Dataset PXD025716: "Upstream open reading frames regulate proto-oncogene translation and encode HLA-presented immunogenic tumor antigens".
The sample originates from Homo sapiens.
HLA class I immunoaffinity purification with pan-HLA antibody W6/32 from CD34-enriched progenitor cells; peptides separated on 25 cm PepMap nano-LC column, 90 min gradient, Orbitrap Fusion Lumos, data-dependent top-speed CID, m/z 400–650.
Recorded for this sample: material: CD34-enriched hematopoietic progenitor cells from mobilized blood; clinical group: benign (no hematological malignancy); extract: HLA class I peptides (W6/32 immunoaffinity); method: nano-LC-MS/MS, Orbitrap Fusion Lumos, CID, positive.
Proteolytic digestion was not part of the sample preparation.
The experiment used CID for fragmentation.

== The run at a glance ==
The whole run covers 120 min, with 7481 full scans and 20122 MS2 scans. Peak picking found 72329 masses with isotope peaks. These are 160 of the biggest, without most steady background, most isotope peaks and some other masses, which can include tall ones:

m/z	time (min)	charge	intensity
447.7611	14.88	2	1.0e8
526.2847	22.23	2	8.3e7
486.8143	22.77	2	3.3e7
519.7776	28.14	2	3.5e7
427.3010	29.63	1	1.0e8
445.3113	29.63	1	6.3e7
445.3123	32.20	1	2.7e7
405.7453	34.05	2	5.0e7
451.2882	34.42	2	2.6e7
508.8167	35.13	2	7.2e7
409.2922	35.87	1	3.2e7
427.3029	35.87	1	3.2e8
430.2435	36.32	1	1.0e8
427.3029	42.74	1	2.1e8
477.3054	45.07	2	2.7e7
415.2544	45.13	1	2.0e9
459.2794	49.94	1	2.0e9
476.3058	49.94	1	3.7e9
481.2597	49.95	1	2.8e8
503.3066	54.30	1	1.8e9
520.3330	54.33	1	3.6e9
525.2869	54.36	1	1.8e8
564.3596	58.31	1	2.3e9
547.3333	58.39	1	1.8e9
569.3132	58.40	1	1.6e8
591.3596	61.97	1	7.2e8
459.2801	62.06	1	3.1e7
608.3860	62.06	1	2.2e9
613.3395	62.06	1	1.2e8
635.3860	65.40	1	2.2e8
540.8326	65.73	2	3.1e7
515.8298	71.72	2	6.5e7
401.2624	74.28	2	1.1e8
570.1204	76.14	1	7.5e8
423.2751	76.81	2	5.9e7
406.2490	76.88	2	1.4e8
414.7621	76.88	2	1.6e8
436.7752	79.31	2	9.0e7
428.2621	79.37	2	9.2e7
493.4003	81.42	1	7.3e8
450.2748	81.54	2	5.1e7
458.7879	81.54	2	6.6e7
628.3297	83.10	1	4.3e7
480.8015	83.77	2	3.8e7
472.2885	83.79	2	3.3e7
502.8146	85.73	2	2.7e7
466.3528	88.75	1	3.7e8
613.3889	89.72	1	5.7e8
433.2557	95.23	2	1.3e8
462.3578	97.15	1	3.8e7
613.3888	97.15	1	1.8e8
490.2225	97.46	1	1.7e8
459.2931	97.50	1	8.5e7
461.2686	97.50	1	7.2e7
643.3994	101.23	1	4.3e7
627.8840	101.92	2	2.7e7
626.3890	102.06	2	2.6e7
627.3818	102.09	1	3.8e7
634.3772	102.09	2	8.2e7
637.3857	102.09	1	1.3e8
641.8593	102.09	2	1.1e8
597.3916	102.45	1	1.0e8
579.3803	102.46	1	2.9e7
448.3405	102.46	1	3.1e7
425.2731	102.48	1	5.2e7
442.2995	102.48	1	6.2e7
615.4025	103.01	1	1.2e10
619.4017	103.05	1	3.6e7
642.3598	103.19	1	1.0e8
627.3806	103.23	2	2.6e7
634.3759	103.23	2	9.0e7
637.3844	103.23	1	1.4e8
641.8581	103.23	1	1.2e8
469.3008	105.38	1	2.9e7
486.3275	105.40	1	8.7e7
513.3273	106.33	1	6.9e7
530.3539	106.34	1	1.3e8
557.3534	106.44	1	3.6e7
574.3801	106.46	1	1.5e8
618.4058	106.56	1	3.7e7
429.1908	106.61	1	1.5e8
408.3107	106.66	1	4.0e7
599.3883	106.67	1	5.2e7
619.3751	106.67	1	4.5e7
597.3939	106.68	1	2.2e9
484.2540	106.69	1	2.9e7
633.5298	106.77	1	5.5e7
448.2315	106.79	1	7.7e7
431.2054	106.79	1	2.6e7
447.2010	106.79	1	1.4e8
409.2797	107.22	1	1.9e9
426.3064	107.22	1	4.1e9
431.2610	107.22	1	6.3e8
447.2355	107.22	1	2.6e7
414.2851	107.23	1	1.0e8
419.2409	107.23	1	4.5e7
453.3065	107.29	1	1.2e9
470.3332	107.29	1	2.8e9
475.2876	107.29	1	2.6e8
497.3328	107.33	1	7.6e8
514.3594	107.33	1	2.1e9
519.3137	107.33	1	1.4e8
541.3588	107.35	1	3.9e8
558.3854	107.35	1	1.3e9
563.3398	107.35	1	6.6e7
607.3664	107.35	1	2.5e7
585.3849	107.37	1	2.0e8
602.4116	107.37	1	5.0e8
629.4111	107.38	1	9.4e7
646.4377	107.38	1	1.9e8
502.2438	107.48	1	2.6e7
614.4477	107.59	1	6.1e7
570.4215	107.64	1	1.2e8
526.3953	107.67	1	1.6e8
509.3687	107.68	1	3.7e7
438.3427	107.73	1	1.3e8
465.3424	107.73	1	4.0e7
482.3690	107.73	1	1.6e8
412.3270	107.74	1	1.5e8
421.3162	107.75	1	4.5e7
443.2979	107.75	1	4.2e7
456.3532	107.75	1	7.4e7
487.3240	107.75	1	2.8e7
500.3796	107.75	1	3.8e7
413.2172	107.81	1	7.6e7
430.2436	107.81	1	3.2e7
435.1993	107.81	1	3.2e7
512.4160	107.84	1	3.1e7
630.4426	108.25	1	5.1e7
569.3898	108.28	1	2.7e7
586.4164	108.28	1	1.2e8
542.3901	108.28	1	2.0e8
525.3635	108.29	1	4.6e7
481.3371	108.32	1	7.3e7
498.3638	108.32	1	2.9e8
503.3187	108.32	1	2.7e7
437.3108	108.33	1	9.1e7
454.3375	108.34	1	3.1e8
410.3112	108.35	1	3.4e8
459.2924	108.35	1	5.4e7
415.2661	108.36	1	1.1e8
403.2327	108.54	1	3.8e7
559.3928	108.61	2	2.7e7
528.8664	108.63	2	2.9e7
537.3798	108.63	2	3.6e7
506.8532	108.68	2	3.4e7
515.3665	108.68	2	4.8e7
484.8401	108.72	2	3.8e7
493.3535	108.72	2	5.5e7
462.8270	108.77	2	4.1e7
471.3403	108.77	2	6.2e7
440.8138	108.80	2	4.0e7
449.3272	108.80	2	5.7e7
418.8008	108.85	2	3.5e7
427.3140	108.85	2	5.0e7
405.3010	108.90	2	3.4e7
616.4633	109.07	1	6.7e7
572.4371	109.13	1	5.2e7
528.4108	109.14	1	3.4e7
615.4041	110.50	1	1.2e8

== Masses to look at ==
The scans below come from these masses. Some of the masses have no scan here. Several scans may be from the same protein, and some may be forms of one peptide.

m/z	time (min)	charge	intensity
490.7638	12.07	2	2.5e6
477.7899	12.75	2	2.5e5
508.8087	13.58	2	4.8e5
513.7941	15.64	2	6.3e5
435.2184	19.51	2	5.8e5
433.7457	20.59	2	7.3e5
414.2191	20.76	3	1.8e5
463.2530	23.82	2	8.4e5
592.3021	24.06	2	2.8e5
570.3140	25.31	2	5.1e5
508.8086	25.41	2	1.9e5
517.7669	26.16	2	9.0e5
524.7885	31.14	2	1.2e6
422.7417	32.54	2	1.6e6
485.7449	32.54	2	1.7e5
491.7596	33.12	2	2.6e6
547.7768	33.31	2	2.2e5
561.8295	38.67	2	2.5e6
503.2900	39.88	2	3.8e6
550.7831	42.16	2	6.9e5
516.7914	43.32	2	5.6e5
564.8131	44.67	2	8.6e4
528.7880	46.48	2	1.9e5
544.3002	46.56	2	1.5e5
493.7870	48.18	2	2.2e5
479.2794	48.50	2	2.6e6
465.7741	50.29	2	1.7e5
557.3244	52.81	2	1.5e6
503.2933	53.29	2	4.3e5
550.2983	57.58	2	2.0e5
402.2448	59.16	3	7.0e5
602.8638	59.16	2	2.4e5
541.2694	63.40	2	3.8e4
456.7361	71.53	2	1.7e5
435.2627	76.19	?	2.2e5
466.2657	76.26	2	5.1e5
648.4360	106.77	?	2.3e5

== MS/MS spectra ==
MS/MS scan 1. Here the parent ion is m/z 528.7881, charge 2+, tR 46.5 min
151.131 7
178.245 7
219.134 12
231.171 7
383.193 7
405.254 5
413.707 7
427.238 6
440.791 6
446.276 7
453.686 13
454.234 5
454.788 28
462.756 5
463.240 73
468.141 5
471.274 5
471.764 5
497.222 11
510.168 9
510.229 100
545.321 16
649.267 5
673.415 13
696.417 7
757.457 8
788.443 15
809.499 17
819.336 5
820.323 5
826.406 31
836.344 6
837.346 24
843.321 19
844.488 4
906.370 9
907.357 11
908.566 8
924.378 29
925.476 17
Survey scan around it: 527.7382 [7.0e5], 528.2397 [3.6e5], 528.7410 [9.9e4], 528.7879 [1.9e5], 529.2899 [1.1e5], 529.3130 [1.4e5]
Call: DPSGERLAVL
Confidence: 99%
Protein: Aladin (AAAS, Q9NRG9)
Peak identities:
231.171,y_2
413.707,b_8²⁺
454.234,b_9-H2O²⁺
462.756,y_9-NH3²⁺
463.240,b_9²⁺
471.274,y_9²⁺
757.457,y_7
826.406,b_8
844.488,y_8
925.476,b_9
Likely interfering peptide: GPLDKWRAL, charge 2, m/z 528.30; its peaks: b_4 383.193, y_4 545.321, y_5 673.415, y_6 788.443

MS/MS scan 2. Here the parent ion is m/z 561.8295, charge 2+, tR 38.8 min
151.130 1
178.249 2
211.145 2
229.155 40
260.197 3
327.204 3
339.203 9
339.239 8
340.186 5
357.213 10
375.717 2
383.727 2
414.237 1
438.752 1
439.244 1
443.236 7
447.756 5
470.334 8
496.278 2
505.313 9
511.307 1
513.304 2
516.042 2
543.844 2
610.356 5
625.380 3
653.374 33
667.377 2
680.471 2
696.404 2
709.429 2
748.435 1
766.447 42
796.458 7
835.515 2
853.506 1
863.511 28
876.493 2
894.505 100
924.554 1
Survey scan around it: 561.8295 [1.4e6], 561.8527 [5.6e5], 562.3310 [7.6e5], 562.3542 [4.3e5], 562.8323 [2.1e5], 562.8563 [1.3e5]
Call: TPKSPVGVQPI
Confidence: 99%
Protein: Haptoglobin (HP, P00738)
Peak identities:
211.145,y_2-H2O
229.155,y_2
327.204,b_3
339.203,y_3-H2O
340.186,y_3-NH3
357.213,y_3
383.727,b_8²⁺
414.237,b_4
438.752,b_9-H2O²⁺
439.244,b_9-NH3²⁺
447.756,b_9²⁺
496.278,b_10²⁺
511.307,y_10²⁺
513.304,y_5
610.356,b_6
667.377,b_7
709.429,y_7
748.435,b_8-H2O
766.447,b_8
796.458,y_8
876.493,b_9-H2O
894.505,b_9
924.554,y_9

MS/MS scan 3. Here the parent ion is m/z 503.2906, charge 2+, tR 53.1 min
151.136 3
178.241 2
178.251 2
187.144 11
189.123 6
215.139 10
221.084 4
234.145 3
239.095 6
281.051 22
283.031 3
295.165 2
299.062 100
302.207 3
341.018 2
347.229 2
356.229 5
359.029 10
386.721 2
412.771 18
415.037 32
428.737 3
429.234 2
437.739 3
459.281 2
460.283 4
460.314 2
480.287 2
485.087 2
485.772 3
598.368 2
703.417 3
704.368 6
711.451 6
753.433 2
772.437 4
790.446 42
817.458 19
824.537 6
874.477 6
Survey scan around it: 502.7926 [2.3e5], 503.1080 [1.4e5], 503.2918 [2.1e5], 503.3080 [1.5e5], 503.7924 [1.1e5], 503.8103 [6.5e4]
Call: SPHPTALLGL
Confidence: 90%
Protein: Leukocyte-associated immunoglobulin-like receptor 1 (LAIR1, Q6GTX8)
Peak identities:
189.123,y_2
302.207,y_3
428.737,b_9-H2O²⁺
437.739,b_9²⁺
704.368,b_7
817.458,b_8
874.477,b_9
Likely interfering peptide: TLSGWILSK, charge 2, m/z 502.79; its peaks: b_2 215.139, y_2 234.145, y_3 347.229, y_4 460.314, y_6 703.417, y_7 790.446

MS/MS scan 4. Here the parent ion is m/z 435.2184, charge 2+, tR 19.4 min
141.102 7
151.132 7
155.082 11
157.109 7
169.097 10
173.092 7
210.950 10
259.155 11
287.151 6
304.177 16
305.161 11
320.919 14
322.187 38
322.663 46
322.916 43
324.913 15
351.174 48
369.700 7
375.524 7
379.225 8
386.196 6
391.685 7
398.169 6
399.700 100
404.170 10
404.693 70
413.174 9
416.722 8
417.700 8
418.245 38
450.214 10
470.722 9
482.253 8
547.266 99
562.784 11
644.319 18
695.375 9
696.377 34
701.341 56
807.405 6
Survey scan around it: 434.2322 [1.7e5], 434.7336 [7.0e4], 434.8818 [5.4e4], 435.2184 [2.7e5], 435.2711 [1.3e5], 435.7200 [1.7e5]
Call: APGPPGRSM
Confidence: 99%
Protein: Ribonucleoprotein PTB-binding 1 (RAVER1, Q8IY67)
Peak identities:
141.102,a_2
155.082,internal PG
169.097,b_2
305.161,b_4-H2O
322.663,y_6²⁺
351.174,y_7²⁺
399.700,y_8²⁺
450.214,y_4
547.266,y_5
644.319,y_6
701.341,y_7

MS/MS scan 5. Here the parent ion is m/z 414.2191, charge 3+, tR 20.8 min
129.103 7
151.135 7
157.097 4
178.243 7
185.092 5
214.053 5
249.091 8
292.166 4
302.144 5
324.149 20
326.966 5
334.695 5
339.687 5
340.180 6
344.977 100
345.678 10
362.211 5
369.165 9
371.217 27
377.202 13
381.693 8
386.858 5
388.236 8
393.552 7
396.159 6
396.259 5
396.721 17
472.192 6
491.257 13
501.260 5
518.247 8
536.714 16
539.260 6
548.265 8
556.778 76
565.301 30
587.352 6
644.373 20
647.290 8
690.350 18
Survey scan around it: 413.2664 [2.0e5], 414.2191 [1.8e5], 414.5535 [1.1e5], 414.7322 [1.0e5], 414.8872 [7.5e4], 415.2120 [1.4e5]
Call: KMYKPEVSMK
Confidence: 90%
Protein: Protein diaphanous homolog 2 (DIAPH2, O60879)
Peak identities:
129.103,y_1-H2O
345.678,y_6²⁺
491.257,y_8²⁺
539.260,b_9-NH3²⁺
548.265,y_9-NH3²⁺
556.778,y_9²⁺
690.350,y_6

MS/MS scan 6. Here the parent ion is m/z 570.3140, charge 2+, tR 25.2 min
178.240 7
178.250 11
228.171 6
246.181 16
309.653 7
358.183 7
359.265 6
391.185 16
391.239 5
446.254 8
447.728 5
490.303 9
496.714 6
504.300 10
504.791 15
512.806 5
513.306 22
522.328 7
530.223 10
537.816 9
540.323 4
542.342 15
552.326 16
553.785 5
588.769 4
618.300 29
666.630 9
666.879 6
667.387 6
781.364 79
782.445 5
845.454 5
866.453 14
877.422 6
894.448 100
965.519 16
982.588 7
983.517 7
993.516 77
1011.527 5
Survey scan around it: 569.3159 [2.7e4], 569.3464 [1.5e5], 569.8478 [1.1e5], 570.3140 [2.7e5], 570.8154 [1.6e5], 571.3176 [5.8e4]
Call: RSNPYYIVK
Confidence: 99%
Protein: Structural maintenance of chromosomes protein 3 (SMC3, Q9UQE7)
Peak identities:
228.171,y_2-H2O
246.181,y_2
309.653,b_5²⁺
358.183,b_3
359.265,y_3
391.185,b_6²⁺
447.728,b_7²⁺
522.328,y_4
618.300,b_5
781.364,b_6
782.445,y_6
866.453,a_7
877.422,b_7-NH3
894.448,b_7
965.519,a_8
983.517,y_8
993.516,b_8

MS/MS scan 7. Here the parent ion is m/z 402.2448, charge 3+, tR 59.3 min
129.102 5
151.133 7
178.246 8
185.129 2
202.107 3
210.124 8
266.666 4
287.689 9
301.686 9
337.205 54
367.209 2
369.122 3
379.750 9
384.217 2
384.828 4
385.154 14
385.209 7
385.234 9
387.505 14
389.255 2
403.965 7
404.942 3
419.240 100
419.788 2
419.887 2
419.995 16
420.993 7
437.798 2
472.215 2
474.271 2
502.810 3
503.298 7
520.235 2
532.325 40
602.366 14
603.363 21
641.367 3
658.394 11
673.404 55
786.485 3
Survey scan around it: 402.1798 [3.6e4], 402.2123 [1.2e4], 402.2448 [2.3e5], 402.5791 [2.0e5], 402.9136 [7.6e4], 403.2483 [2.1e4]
Call: KIFNVAIPRF
Confidence: 99%
Protein: F-box only protein 3 (FBXO3, Q9UK99)
Peak identities:
185.129,internal AI
210.124,y_3²⁺
266.666,y_4²⁺
301.686,b_5²⁺
337.205,b_6²⁺
385.234,b_7-NH3²⁺
389.255,b_3
419.240,y_3
474.271,internal IFNV
503.298,b_4
532.325,y_4
602.366,b_5
603.363,y_5
673.404,b_6
786.485,b_7

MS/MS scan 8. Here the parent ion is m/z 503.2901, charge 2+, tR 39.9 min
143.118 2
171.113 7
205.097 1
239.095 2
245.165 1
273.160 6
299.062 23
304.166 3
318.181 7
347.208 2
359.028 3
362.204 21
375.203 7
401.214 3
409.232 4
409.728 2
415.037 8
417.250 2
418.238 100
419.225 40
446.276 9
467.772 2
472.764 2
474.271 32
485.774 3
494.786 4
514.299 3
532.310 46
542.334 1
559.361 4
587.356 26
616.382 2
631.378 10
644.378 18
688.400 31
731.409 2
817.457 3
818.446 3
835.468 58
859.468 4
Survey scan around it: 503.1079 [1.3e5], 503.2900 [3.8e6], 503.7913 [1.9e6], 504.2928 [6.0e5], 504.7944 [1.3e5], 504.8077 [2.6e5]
Call: AVFGVIGSQK
Confidence: 99%
Protein: WD repeat-containing protein 3 (WDR3, Q9UNX4)
Peak identities:
143.118,a_2
171.113,b_2
205.097,internal FG
304.166,internal VFG
318.181,b_3
347.208,a_4
362.204,y_3
375.203,b_4
401.214,y_4-H2O
409.232,y_8-H2O²⁺
409.728,y_8-NH3²⁺
417.250,internal FGVI
418.238,y_8²⁺
419.225,y_4
446.276,a_5
467.772,y_9²⁺
474.271,b_5
514.299,y_5-H2O
532.310,y_5
559.361,a_6
587.356,b_6
616.382,a_7
631.378,y_6
644.378,b_7
688.400,y_7
731.409,b_8
817.457,y_8-H2O
818.446,y_8-NH3
835.468,y_8
859.468,b_9

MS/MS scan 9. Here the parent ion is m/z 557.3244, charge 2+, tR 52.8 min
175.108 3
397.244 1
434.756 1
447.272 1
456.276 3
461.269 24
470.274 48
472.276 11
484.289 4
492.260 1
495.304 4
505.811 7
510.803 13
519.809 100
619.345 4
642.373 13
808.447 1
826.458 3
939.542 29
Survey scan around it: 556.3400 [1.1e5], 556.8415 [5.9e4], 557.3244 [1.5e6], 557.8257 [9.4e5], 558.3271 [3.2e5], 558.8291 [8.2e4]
Call: APRAVFPSIVG
Confidence: 99%
Protein: Actin, cytoplasmic 1 (ACTB, P60709) (or a close relative)
Peak identities:
175.108,y_2
397.244,internal PSIV
461.269,b_9-H2O²⁺
470.274,b_9²⁺
472.276,y_5
495.304,b_5
510.803,b_10-H2O²⁺
519.809,b_10²⁺
619.345,y_6
642.373,b_6
808.447,b_8-H2O
826.458,b_8
939.542,b_9

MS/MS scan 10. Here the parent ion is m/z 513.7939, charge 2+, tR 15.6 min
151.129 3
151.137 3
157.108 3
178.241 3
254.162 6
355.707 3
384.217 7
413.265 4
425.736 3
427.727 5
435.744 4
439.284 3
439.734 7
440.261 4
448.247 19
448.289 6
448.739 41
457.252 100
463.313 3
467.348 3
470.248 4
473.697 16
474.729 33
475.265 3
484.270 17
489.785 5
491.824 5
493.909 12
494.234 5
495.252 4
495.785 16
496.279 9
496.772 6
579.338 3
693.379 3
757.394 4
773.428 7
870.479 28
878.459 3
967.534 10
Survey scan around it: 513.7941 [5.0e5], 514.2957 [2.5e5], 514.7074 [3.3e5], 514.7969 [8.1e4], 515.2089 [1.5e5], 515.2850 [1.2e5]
Call: RPSVRNGQL
Confidence: 99%
Protein: Elongator complex protein 4 (ELP4, Q96EB1)
Peak identities:
254.162,b_2
355.707,b_6²⁺
384.217,b_7²⁺
435.744,y_8²⁺
439.734,b_8-NH3²⁺
440.261,b_4
448.247,b_8²⁺
457.252,internal SVRN
579.338,b_5-NH3
693.379,b_6-NH3
773.428,y_7
870.479,y_8
878.459,b_8-NH3

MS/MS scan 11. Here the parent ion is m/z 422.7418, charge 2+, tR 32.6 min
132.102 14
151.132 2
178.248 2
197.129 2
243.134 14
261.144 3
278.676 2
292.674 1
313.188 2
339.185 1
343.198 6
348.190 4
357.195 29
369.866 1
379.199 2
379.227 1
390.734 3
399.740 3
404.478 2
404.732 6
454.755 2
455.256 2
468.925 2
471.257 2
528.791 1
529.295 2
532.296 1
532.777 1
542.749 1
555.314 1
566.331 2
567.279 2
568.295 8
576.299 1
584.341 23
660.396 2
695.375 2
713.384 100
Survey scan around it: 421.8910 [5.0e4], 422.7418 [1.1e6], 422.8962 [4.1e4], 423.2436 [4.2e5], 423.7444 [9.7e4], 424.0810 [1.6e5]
Call: SPKASLEL
Confidence: 98%
Protein: ADP-ribosylation factor GTPase-activating protein 2 (ARFGAP2, Q8N6H7)
Peak identities:
132.102,y_1
243.134,y_2-H2O
261.144,y_2
292.674,b_6²⁺
313.188,b_3
348.190,b_7-H2O²⁺
357.195,b_7²⁺
379.227,y_7²⁺
471.257,b_5
532.296,y_5
566.331,b_6-H2O
584.341,b_6
660.396,y_6
695.375,b_7-H2O
713.384,b_7

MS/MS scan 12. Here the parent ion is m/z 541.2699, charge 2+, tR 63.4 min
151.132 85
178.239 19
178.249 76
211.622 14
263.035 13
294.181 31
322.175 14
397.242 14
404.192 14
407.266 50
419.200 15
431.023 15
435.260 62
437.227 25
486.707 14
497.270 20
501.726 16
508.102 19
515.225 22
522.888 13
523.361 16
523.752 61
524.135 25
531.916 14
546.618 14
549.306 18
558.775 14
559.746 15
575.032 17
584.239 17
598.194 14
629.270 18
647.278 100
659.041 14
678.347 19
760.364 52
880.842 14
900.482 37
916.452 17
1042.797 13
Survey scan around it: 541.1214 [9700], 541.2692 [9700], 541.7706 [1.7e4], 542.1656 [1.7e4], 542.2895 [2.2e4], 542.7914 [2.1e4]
Call: [Gln->pyro-Glu]-QPILNEHTF
Confidence: 99%
Protein: Haptoglobin (HP, P00738) (or a close relative)
Peak identities:
294.181,a_3
322.175,b_3
404.192,y_3
407.266,a_4
435.260,b_4
437.227,y_7²⁺
515.225,y_4-H2O
549.306,b_5
629.270,y_5-H2O
647.278,y_5
678.347,b_6
760.364,y_6
916.452,b_8

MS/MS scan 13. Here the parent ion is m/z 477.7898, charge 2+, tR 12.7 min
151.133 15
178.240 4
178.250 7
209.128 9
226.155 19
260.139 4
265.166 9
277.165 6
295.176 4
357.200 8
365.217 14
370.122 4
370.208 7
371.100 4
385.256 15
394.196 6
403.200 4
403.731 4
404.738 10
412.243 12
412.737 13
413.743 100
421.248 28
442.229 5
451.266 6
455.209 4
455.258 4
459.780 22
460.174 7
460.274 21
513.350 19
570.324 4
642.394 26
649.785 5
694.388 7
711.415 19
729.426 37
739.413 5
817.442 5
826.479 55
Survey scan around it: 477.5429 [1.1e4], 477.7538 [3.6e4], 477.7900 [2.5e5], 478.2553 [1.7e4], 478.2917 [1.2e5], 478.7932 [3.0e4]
Call: KPSEKPRL
Confidence: 99%
Protein: Histone deacetylase 7 (HDAC7, Q8WUI4)
Peak identities:
209.128,b_2-NH3
226.155,b_2
295.176,b_3-H2O
365.217,y_6²⁺
385.256,y_3
403.731,b_7-NH3²⁺
404.738,y_7-H2O²⁺
412.243,b_7²⁺
413.743,y_7²⁺
442.229,b_4
513.350,y_4
570.324,b_5
642.394,y_5
711.415,y_6-H2O
729.426,y_6
826.479,y_7

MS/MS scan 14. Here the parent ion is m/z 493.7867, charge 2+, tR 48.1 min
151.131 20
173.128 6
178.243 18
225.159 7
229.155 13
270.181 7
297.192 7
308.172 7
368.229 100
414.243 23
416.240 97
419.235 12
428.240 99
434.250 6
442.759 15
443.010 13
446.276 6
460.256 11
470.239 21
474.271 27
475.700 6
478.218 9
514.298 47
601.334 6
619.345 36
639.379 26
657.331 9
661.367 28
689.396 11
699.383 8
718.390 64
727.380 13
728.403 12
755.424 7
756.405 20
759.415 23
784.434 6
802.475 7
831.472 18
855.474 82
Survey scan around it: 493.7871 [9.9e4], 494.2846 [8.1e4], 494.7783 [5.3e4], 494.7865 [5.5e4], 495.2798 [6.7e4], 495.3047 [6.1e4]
Call: KPAAPSFGVL
Confidence: 99%
Protein: Vacuolar protein sorting-associated protein 37A (VPS37A, Q8NEZ2)
Peak identities:
270.181,y_3-H2O
297.192,b_3
368.229,b_4
419.235,b_9-H2O²⁺
428.240,b_9²⁺
601.334,y_6-H2O
619.345,y_6
699.383,b_7
756.405,b_8
855.474,b_9

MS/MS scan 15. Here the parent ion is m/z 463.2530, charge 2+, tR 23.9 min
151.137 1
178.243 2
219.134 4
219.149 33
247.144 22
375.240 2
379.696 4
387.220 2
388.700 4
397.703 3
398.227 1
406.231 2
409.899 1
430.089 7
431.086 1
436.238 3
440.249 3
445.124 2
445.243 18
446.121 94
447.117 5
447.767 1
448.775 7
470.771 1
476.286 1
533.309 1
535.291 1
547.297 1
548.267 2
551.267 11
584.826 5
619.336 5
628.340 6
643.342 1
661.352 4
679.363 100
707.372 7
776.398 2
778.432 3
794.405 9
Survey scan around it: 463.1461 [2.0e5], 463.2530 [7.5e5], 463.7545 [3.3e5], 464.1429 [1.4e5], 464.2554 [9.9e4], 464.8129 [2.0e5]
Call: FVKTGSSSL
Confidence: 99%
Protein: Phosphatidylinositol 3,4,5-trisphosphate 5-phosphatase 1 (INPP5D, Q92835)
Peak identities:
219.134,y_2
219.149,a_2
247.144,b_2
375.240,b_3
388.700,b_8-H2O²⁺
397.703,b_8²⁺
476.286,b_4
533.309,b_5
551.267,y_6
661.352,y_7-H2O
679.363,y_7
707.372,b_7
776.398,b_8-H2O
778.432,y_8
794.405,b_8

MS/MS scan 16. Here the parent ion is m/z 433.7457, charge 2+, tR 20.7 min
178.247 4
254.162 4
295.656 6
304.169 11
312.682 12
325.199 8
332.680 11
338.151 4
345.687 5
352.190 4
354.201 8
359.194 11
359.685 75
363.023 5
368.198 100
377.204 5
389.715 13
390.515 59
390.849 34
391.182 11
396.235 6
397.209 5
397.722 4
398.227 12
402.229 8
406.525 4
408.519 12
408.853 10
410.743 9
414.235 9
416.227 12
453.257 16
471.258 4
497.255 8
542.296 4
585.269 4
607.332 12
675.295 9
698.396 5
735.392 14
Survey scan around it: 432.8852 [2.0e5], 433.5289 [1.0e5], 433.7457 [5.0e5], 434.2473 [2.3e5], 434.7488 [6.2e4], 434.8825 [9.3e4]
Call: APRAGPGQL
Confidence: 99%
Protein: RAS protein activator like-3 (RASAL3, Q86YV0)
Peak identities:
254.162,internal PR
295.656,b_7-NH3²⁺
304.169,b_7²⁺
325.199,b_3
359.194,b_8-H2O²⁺
359.685,b_8-NH3²⁺
368.198,b_8²⁺
389.715,y_8-NH3²⁺
396.235,b_4
397.209,y_4-NH3
398.227,y_8²⁺
414.235,y_4
453.257,b_5
471.258,y_5
542.296,y_6
607.332,b_7
698.396,y_7
735.392,b_8

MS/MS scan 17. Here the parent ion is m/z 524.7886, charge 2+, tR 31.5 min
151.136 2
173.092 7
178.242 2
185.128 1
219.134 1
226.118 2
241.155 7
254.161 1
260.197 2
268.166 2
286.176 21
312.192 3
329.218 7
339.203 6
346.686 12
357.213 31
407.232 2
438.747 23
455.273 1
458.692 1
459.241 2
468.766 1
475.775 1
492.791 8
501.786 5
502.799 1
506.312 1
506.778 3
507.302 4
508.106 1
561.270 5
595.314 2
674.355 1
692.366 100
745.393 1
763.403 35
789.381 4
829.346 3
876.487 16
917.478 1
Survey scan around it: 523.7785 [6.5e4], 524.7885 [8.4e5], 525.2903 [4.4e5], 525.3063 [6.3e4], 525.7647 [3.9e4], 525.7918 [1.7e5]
Call: TALAPSTM[Oxidation]KI
Confidence: 99%
Protein: Actin, cytoplasmic 1 (ACTB, P60709) (or a close relative)
Peak identities:
173.092,b_2
185.128,internal AL
260.197,y_2
268.166,b_3-H2O
286.176,b_3
329.218,a_4
339.203,b_4-H2O
346.686,y_6²⁺
357.213,b_4
407.232,y_3
438.747,y_8²⁺
459.241,b_9²⁺
492.791,prec-CH4SO²⁺
561.270,internal PSTM[Oxidation]K
595.314,y_5
674.355,y_6-H2O
692.366,y_6
745.393,y_7-H2O
763.403,y_7
789.381,b_8
876.487,y_8
917.478,b_9

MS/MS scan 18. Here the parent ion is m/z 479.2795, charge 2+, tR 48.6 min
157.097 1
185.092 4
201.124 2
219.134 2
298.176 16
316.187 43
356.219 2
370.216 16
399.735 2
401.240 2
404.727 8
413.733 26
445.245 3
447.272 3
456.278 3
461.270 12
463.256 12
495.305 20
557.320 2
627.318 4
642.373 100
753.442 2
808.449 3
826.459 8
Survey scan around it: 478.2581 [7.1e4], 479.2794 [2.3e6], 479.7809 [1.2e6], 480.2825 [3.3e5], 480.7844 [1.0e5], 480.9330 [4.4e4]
Against scan 9, the neutral mass is about 156.09 Da lighter. Shared peaks include scan 9's b_5, b_6 and b_8. Moved by the same mass: that scan's y_5 to 316.187 (y_3 here), y_6 to 463.256 (y_4 here).
Call: APRAVFPSI
Confidence: 99%
Protein: Actin, cytoplasmic 1 (ACTB, P60709) (or a close relative)
Peak identities:
157.097,internal PS-CO
185.092,internal PS
201.124,y_2-H2O
219.134,y_2
298.176,y_3-H2O
316.187,y_3
370.216,b_7²⁺
404.727,b_8-H2O²⁺
413.733,b_8²⁺
445.245,y_4-H2O
463.256,y_4
495.305,b_5
642.373,b_6
808.449,b_8-H2O
826.459,b_8

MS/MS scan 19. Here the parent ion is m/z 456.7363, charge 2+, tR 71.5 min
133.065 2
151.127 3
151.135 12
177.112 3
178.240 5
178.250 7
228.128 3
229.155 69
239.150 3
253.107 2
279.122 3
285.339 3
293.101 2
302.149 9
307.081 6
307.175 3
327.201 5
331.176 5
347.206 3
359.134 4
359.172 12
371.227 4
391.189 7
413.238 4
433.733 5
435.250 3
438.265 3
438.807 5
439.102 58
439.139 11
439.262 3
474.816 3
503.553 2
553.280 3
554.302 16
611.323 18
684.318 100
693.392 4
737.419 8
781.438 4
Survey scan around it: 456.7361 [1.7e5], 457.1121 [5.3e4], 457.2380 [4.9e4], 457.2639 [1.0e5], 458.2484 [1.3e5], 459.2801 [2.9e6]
Call: GPFGPPMPL
Confidence: 99%
Protein: Phosphatidylinositol 3,4,5-trisphosphate 5-phosphatase 1 (INPP5D, Q92835)
Peak identities:
229.155,y_2
302.149,b_3
331.176,a_4
359.172,b_4
553.280,b_6
554.302,y_5
611.323,y_6
684.318,b_7

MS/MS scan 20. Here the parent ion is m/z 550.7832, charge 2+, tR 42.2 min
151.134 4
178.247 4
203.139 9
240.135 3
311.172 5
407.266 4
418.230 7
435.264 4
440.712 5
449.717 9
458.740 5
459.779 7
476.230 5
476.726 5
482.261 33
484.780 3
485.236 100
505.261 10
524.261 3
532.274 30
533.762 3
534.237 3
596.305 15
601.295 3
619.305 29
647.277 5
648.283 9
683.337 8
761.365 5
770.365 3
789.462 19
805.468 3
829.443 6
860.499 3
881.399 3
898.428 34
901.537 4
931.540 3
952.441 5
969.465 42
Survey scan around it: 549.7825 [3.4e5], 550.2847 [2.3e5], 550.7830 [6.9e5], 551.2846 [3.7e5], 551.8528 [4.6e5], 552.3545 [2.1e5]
Call: SPSPINSSQAL
Confidence: 99%
Protein: Nuclear pore complex protein Nup153 (NUP153, P49790)
Peak identities:
203.139,y_2
418.230,y_4
482.261,b_5
505.261,y_5
596.305,b_6
601.295,y_6-H2O
619.305,y_6
683.337,b_7
770.365,b_8
829.443,y_8
881.399,b_9-NH3
898.428,b_9
952.441,b_10-NH3
969.465,b_10

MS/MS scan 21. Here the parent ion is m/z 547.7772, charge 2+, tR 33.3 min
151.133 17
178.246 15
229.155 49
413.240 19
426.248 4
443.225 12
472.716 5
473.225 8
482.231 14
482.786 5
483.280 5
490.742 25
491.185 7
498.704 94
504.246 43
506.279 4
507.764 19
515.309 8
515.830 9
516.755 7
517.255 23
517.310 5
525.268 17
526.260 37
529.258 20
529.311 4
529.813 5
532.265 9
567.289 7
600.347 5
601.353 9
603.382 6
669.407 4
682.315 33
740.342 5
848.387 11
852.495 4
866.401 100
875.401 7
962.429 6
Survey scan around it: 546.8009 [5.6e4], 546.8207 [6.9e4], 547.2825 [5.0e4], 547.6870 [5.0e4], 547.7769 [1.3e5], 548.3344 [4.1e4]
Call: TPRPDDPSPL
Confidence: 99%
Protein: N-acetylgalactosaminyltransferase 7 (GALNT7, Q86SF2)
Peak identities:
229.155,y_2
413.240,y_4
473.225,b_9-H2O²⁺
482.231,b_9²⁺
567.289,b_5
682.315,b_6
740.342,y_7
848.387,b_8-H2O
866.401,b_8

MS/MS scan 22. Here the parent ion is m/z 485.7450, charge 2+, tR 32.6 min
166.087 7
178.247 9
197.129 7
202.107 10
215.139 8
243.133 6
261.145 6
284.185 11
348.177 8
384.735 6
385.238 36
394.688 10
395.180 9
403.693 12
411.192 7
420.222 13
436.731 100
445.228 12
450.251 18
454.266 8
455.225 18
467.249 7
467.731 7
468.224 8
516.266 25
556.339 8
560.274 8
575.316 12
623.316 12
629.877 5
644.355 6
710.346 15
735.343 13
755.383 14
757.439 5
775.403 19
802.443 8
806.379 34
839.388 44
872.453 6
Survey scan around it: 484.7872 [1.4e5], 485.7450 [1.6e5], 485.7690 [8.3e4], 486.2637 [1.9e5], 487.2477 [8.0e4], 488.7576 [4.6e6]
Call: QPTQPASEL
Confidence: 85%
Protein: Leucine-zipper-like transcriptional regulator 1 (LZTR1, Q8N653)
Peak identities:
243.133,y_2-H2O
261.145,y_2
348.177,y_3
455.225,b_4
516.266,y_5
623.316,b_6
710.346,b_7
839.388,b_8

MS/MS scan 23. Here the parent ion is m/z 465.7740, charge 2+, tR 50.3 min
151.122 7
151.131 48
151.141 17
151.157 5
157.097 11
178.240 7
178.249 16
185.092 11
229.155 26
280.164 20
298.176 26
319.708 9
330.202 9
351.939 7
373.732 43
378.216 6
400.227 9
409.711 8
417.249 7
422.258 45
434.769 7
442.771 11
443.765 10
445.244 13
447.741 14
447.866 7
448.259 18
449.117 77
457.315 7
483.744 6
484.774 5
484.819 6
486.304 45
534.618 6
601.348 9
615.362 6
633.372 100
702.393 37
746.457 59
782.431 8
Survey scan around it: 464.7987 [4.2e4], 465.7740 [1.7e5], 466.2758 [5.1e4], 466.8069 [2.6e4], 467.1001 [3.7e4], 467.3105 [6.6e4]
Call: SPLFRTPL
Confidence: 99%
Protein: Tyrosine-protein phosphatase non-receptor type 12 (PTPN12, Q05209)
Peak identities:
157.097,a_2
185.092,b_2
229.155,y_2
280.164,b_3-H2O
298.176,b_3
330.202,y_3
373.732,y_6²⁺
400.227,b_7²⁺
417.249,a_4
422.258,y_7²⁺
445.244,b_4
486.304,y_4
601.348,b_5
615.362,y_5-H2O
633.372,y_5
702.393,b_6
746.457,y_6

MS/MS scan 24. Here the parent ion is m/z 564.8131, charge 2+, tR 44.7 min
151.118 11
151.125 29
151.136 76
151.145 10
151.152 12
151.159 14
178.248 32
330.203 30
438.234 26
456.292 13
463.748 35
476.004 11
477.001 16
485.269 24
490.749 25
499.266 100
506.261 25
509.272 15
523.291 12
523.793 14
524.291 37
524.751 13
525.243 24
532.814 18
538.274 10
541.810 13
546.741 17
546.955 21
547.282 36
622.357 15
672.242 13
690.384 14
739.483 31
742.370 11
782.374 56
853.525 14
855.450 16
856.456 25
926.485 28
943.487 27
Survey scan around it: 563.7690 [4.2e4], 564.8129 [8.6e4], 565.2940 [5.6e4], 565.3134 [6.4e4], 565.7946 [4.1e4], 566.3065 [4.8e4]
Call: M[Oxidation]QNPRVLAAL
Confidence: 99%
Protein: Nucleosome assembly protein 1-like 4 (NAP1L4, Q99733)
Peak identities:
463.748,b_8²⁺
490.749,b_9-NH3²⁺
499.266,b_9²⁺
532.814,prec-CH4SO²⁺
739.483,y_7
742.370,b_6
853.525,y_8
855.450,b_7
926.485,b_8

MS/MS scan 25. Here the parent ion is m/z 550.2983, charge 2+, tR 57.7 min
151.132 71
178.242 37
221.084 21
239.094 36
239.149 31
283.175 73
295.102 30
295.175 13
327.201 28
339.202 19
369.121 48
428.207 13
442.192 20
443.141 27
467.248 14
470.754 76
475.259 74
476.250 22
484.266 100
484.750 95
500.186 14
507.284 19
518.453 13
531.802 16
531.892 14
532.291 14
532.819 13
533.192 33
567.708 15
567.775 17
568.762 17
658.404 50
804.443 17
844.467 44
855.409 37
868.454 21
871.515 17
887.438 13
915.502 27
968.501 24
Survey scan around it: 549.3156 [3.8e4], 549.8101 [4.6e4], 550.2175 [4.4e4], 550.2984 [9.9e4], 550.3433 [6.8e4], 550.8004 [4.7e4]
Call: SPAGEWRALL
Confidence: 99%
Protein: Metal transporter CNNM3 (CNNM3, Q8NE01)
Peak identities:
428.207,b_8²⁺
442.192,b_5
484.750,b_9²⁺
658.404,y_5
844.467,y_7
855.409,b_8
915.502,y_8
968.501,b_9

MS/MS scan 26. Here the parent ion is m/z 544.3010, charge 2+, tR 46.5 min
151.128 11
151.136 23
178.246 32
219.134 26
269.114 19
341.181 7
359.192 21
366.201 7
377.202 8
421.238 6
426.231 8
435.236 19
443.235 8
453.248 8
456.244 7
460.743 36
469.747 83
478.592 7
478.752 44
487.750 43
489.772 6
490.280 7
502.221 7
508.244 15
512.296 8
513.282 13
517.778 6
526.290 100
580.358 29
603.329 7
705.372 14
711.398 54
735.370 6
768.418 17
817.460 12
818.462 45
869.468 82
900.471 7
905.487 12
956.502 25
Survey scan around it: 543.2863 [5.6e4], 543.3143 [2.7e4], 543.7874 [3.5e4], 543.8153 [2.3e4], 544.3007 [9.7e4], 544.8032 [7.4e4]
Call: RPVNLMGTSL
Confidence: 99%
Protein: CDK5 regulatory subunit-associated protein 3 (CDK5RAP3, Q96JB5)
Peak identities:
219.134,y_2
359.192,y_4-H2O
377.202,y_4
426.231,b_8-H2O²⁺
435.236,b_8²⁺
469.747,b_9-H2O²⁺
478.752,b_9²⁺
508.244,y_5
580.358,b_5
711.398,b_6
735.370,y_7
768.418,b_7
869.468,b_8
956.502,b_9

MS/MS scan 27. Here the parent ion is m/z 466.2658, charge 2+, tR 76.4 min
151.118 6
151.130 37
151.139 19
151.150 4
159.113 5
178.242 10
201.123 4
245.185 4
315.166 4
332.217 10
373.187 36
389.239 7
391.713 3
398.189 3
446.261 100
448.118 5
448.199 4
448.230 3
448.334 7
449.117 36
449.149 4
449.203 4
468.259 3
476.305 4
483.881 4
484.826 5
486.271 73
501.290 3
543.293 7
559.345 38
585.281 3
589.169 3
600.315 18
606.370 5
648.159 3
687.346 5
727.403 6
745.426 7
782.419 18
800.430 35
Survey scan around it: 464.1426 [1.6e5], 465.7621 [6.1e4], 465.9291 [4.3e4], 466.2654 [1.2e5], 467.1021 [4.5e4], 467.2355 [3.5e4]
Call: SVWIGGSIL
Confidence: 99%
Protein: Actin, cytoplasmic 1 (ACTB, P60709) (or a close relative)
Peak identities:
159.113,a_2
201.123,internal SI
245.185,y_2
315.166,internal IGGS
332.217,y_3
373.187,b_3
389.239,y_4
446.261,y_5
468.259,b_4-H2O
486.271,b_4
543.293,b_5
559.345,y_6
600.315,b_6
687.346,b_7
745.426,y_7
782.419,b_8-H2O
800.430,b_8

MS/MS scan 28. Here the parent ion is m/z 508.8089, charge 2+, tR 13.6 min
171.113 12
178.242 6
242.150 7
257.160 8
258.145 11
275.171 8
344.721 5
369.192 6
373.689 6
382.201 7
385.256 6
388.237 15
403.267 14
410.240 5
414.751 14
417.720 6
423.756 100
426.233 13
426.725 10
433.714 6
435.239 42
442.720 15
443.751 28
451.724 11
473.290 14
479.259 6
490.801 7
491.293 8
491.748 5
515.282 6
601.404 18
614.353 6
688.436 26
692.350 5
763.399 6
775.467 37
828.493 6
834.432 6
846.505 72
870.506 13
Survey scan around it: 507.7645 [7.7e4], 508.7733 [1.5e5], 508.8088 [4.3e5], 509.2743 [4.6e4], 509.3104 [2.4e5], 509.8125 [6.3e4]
Call: AVASSVVKQK
Confidence: 99%
Protein: Histone deacetylase 7 (HDAC7, Q8WUI4)
Peak identities:
171.113,b_2
242.150,b_3
257.160,y_2-H2O
258.145,y_2-NH3
275.171,y_2
344.721,y_6²⁺
385.256,y_3-H2O
388.237,y_7²⁺
403.267,y_3
414.751,y_8-H2O²⁺
423.756,y_8²⁺
473.290,y_9²⁺
515.282,b_6
601.404,y_5
614.353,b_7
688.436,y_6
775.467,y_7
828.493,y_8-H2O
846.505,y_8
870.506,b_9

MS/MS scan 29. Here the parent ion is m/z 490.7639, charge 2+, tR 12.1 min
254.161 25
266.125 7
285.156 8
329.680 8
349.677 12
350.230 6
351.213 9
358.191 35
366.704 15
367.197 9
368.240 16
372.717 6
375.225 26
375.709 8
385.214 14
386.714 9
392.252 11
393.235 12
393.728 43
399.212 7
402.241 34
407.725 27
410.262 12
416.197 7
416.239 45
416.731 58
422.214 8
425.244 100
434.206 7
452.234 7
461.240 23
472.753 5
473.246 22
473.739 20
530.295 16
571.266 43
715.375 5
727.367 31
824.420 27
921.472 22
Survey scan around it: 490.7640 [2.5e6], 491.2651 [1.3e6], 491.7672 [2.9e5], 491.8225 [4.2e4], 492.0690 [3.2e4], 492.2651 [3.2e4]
Call: RPRHQGVM
Confidence: 99%
Protein: Actin, cytoplasmic 1 (ACTB, P60709) (or a close relative)
Peak identities:
254.161,b_2
285.156,internal QGV
329.680,b_5-NH3²⁺
358.191,b_6-NH3²⁺
366.704,b_6²⁺
392.252,b_3-H2O
393.235,b_3-NH3
407.725,b_7-NH3²⁺
410.262,b_3
416.197,y_4-H2O
416.239,b_7²⁺
422.214,internal HQGV
434.206,y_4
530.295,b_4-NH3
571.266,y_5
715.375,b_6-NH3
727.367,y_6
824.420,y_7

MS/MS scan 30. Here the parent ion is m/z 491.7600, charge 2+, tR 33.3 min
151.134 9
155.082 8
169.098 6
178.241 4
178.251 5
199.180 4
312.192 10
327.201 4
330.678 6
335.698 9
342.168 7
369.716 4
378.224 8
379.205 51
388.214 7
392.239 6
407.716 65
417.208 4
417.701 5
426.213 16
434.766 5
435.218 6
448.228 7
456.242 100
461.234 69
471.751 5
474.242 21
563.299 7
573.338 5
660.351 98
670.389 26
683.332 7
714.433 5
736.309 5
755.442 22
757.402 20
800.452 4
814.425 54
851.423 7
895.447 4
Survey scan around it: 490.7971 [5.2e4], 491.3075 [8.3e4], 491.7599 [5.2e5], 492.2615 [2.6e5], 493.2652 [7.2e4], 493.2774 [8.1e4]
Against scan 4, the neutral mass is about 113.08 Da heavier. The peaks in common include that scan's b_2. Shifted by that mass, divided by the ion's charge: that scan's y_4 to 563.299 (y_5 here), y_5 to 660.351 (y_6 here), y_6 to 757.402 (y_7 here), y_6²⁺ to 379.205 (y_7²⁺ here), y_7 to 814.425 (y_8 here).
Call: APGPPGRSML
Confidence: 99%
Protein: Ribonucleoprotein PTB-binding 1 (RAVER1, Q8IY67)
Peak identities:
155.082,internal PG
169.098,b_2
330.678,y_6²⁺
379.205,y_7²⁺
407.716,y_8²⁺
417.208,b_9-H2O²⁺
417.701,b_9-NH3²⁺
426.213,b_9²⁺
456.242,y_9²⁺
563.299,y_5
660.351,y_6
757.402,y_7
814.425,y_8
851.423,b_9

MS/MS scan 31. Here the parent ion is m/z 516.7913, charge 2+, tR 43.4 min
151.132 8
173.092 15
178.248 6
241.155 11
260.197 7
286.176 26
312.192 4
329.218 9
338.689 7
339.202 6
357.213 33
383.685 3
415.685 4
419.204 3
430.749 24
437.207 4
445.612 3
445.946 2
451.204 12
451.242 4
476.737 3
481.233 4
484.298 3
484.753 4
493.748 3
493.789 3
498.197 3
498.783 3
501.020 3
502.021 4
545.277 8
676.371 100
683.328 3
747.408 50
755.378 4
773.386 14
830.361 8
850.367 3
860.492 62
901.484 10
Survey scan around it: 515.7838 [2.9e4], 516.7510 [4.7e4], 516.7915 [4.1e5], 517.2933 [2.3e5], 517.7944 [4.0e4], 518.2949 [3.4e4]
Compared with scan 17, the neutral mass is about 15.99 Da lighter. The peaks in common include that scan's b_2, b_3, b_4 and y_2. Shifted by that mass, divided by the ion's charge: that scan's b_8 to 773.386, b_9 to 901.484, b_9²⁺ to 451.242, y_6 to 676.371, y_6²⁺ to 338.689.
Call: TALAPSTMKI
Confidence: 98%
Protein: Actin, cytoplasmic 1 (ACTB, P60709) (or a close relative)
Peak identities:
173.092,b_2
260.197,y_2
286.176,b_3
329.218,a_4
338.689,y_6²⁺
339.202,b_4-H2O
357.213,b_4
430.749,y_8²⁺
451.242,b_9²⁺
545.277,internal PSTMK
676.371,y_6
747.408,y_7
755.378,b_8-H2O
773.386,b_8
860.492,y_8
901.484,b_9

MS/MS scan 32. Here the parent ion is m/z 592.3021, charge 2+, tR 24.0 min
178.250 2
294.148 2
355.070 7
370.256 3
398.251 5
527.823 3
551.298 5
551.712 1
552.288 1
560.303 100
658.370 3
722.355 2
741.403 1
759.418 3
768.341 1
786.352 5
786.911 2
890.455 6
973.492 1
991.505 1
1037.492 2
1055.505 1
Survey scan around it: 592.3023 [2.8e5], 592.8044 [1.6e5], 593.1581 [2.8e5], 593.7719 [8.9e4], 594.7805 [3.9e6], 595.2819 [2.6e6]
Call: RQIPYTMM[Oxidation]K
Confidence: 99%
Protein: Solute carrier family 25 member 3 (SLC25A3, Q00325)
Peak identities:
294.148,y_2
370.256,a_3
398.251,b_3
560.303,prec-CH4SO²⁺
658.370,b_5
722.355,y_6-CH4SO
741.403,b_6-H2O
759.418,b_6
768.341,y_6-H2O
786.352,y_6
890.455,b_7
973.492,b_8-CH4SO
1037.492,b_8

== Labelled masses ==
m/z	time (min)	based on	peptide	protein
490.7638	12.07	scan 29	RPRHQGVM	ACTB (or a close relative)
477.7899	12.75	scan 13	KPSEKPRL	HDAC7
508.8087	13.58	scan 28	AVASSVVKQK	HDAC7
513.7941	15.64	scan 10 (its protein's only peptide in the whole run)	RPSVRNGQL	ELP4 (rests on one peptide)
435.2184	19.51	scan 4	APGPPGRSM	RAVER1
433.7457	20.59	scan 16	APRAGPGQL	RASAL3
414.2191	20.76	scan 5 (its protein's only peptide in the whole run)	KMYKPEVSMK	DIAPH2 (rests on one peptide)
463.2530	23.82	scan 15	FVKTGSSSL	INPP5D
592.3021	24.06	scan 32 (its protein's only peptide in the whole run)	RQIPYTMM[Oxidation]K	SLC25A3 (rests on one peptide)
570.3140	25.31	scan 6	RSNPYYIVK	SMC3
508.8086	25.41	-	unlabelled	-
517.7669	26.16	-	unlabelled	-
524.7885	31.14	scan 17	TALAPSTM[Oxidation]KI	ACTB (or a close relative)
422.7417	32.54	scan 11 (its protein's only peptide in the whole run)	SPKASLEL	ARFGAP2 (rests on one peptide)
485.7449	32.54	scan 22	QPTQPASEL	LZTR1
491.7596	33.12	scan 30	APGPPGRSML	RAVER1
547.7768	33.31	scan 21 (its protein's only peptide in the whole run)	TPRPDDPSPL	GALNT7 (rests on one peptide)
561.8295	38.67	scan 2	TPKSPVGVQPI	HP
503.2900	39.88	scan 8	AVFGVIGSQK	WDR3
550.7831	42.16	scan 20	SPSPINSSQAL	NUP153
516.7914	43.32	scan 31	TALAPSTMKI	ACTB (or a close relative)
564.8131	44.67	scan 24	M[Oxidation]QNPRVLAAL	NAP1L4
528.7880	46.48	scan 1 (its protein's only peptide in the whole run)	DPSGERLAVL	AAAS (rests on one peptide)
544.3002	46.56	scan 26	RPVNLMGTSL	CDK5RAP3
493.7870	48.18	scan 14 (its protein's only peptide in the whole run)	KPAAPSFGVL	VPS37A (rests on one peptide)
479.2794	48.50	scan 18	APRAVFPSI	ACTB (or a close relative)
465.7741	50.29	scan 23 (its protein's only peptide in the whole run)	SPLFRTPL	PTPN12 (rests on one peptide)
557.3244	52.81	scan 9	APRAVFPSIVG	ACTB (or a close relative)
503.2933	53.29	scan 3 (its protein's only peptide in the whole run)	SPHPTALLGL	LAIR1 (rests on one peptide)
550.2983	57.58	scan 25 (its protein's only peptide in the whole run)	SPAGEWRALL	CNNM3 (rests on one peptide)
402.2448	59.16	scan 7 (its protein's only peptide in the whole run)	KIFNVAIPRF	FBXO3 (rests on one peptide)
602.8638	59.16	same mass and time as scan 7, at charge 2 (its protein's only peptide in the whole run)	KIFNVAIPRF	FBXO3 (rests on one peptide)
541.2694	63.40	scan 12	[Gln->pyro-Glu]-QPILNEHTF	HP (or a close relative)
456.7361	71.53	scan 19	GPFGPPMPL	INPP5D
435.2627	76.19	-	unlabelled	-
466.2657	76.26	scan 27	SVWIGGSIL	ACTB (or a close relative)
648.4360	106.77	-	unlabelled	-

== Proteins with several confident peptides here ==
- Scans 2 and 12: 2 peptides of Haptoglobin (HP, P00738). These scans cover residues 323-339 of its 406 residues. 1 of the peptides could also come from a close relative.
- Scans 4 and 30: 2 peptides of Ribonucleoprotein PTB-binding 1 (RAVER1, Q8IY67). These scans cover residues 298-307 of its 606 residues.
- Scans 9, 17, 18, 27, 29 and 31: 5 peptides of Actin, cytoplasmic 1 (ACTB, P60709). These scans cover residues 26-44, 318-327 and 338-346 of its 375 residues. Each could also come from a close relative.
- Scans 13 and 28: 2 peptides of Histone deacetylase 7 (HDAC7, Q8WUI4). These scans cover residues 79-88 and 393-400 of its 952 residues.
- Scans 15 and 19: 2 peptides of Phosphatidylinositol 3,4,5-trisphosphate 5-phosphatase 1 (INPP5D, Q92835). These scans cover residues 198-206 and 919-927 of its 1189 residues.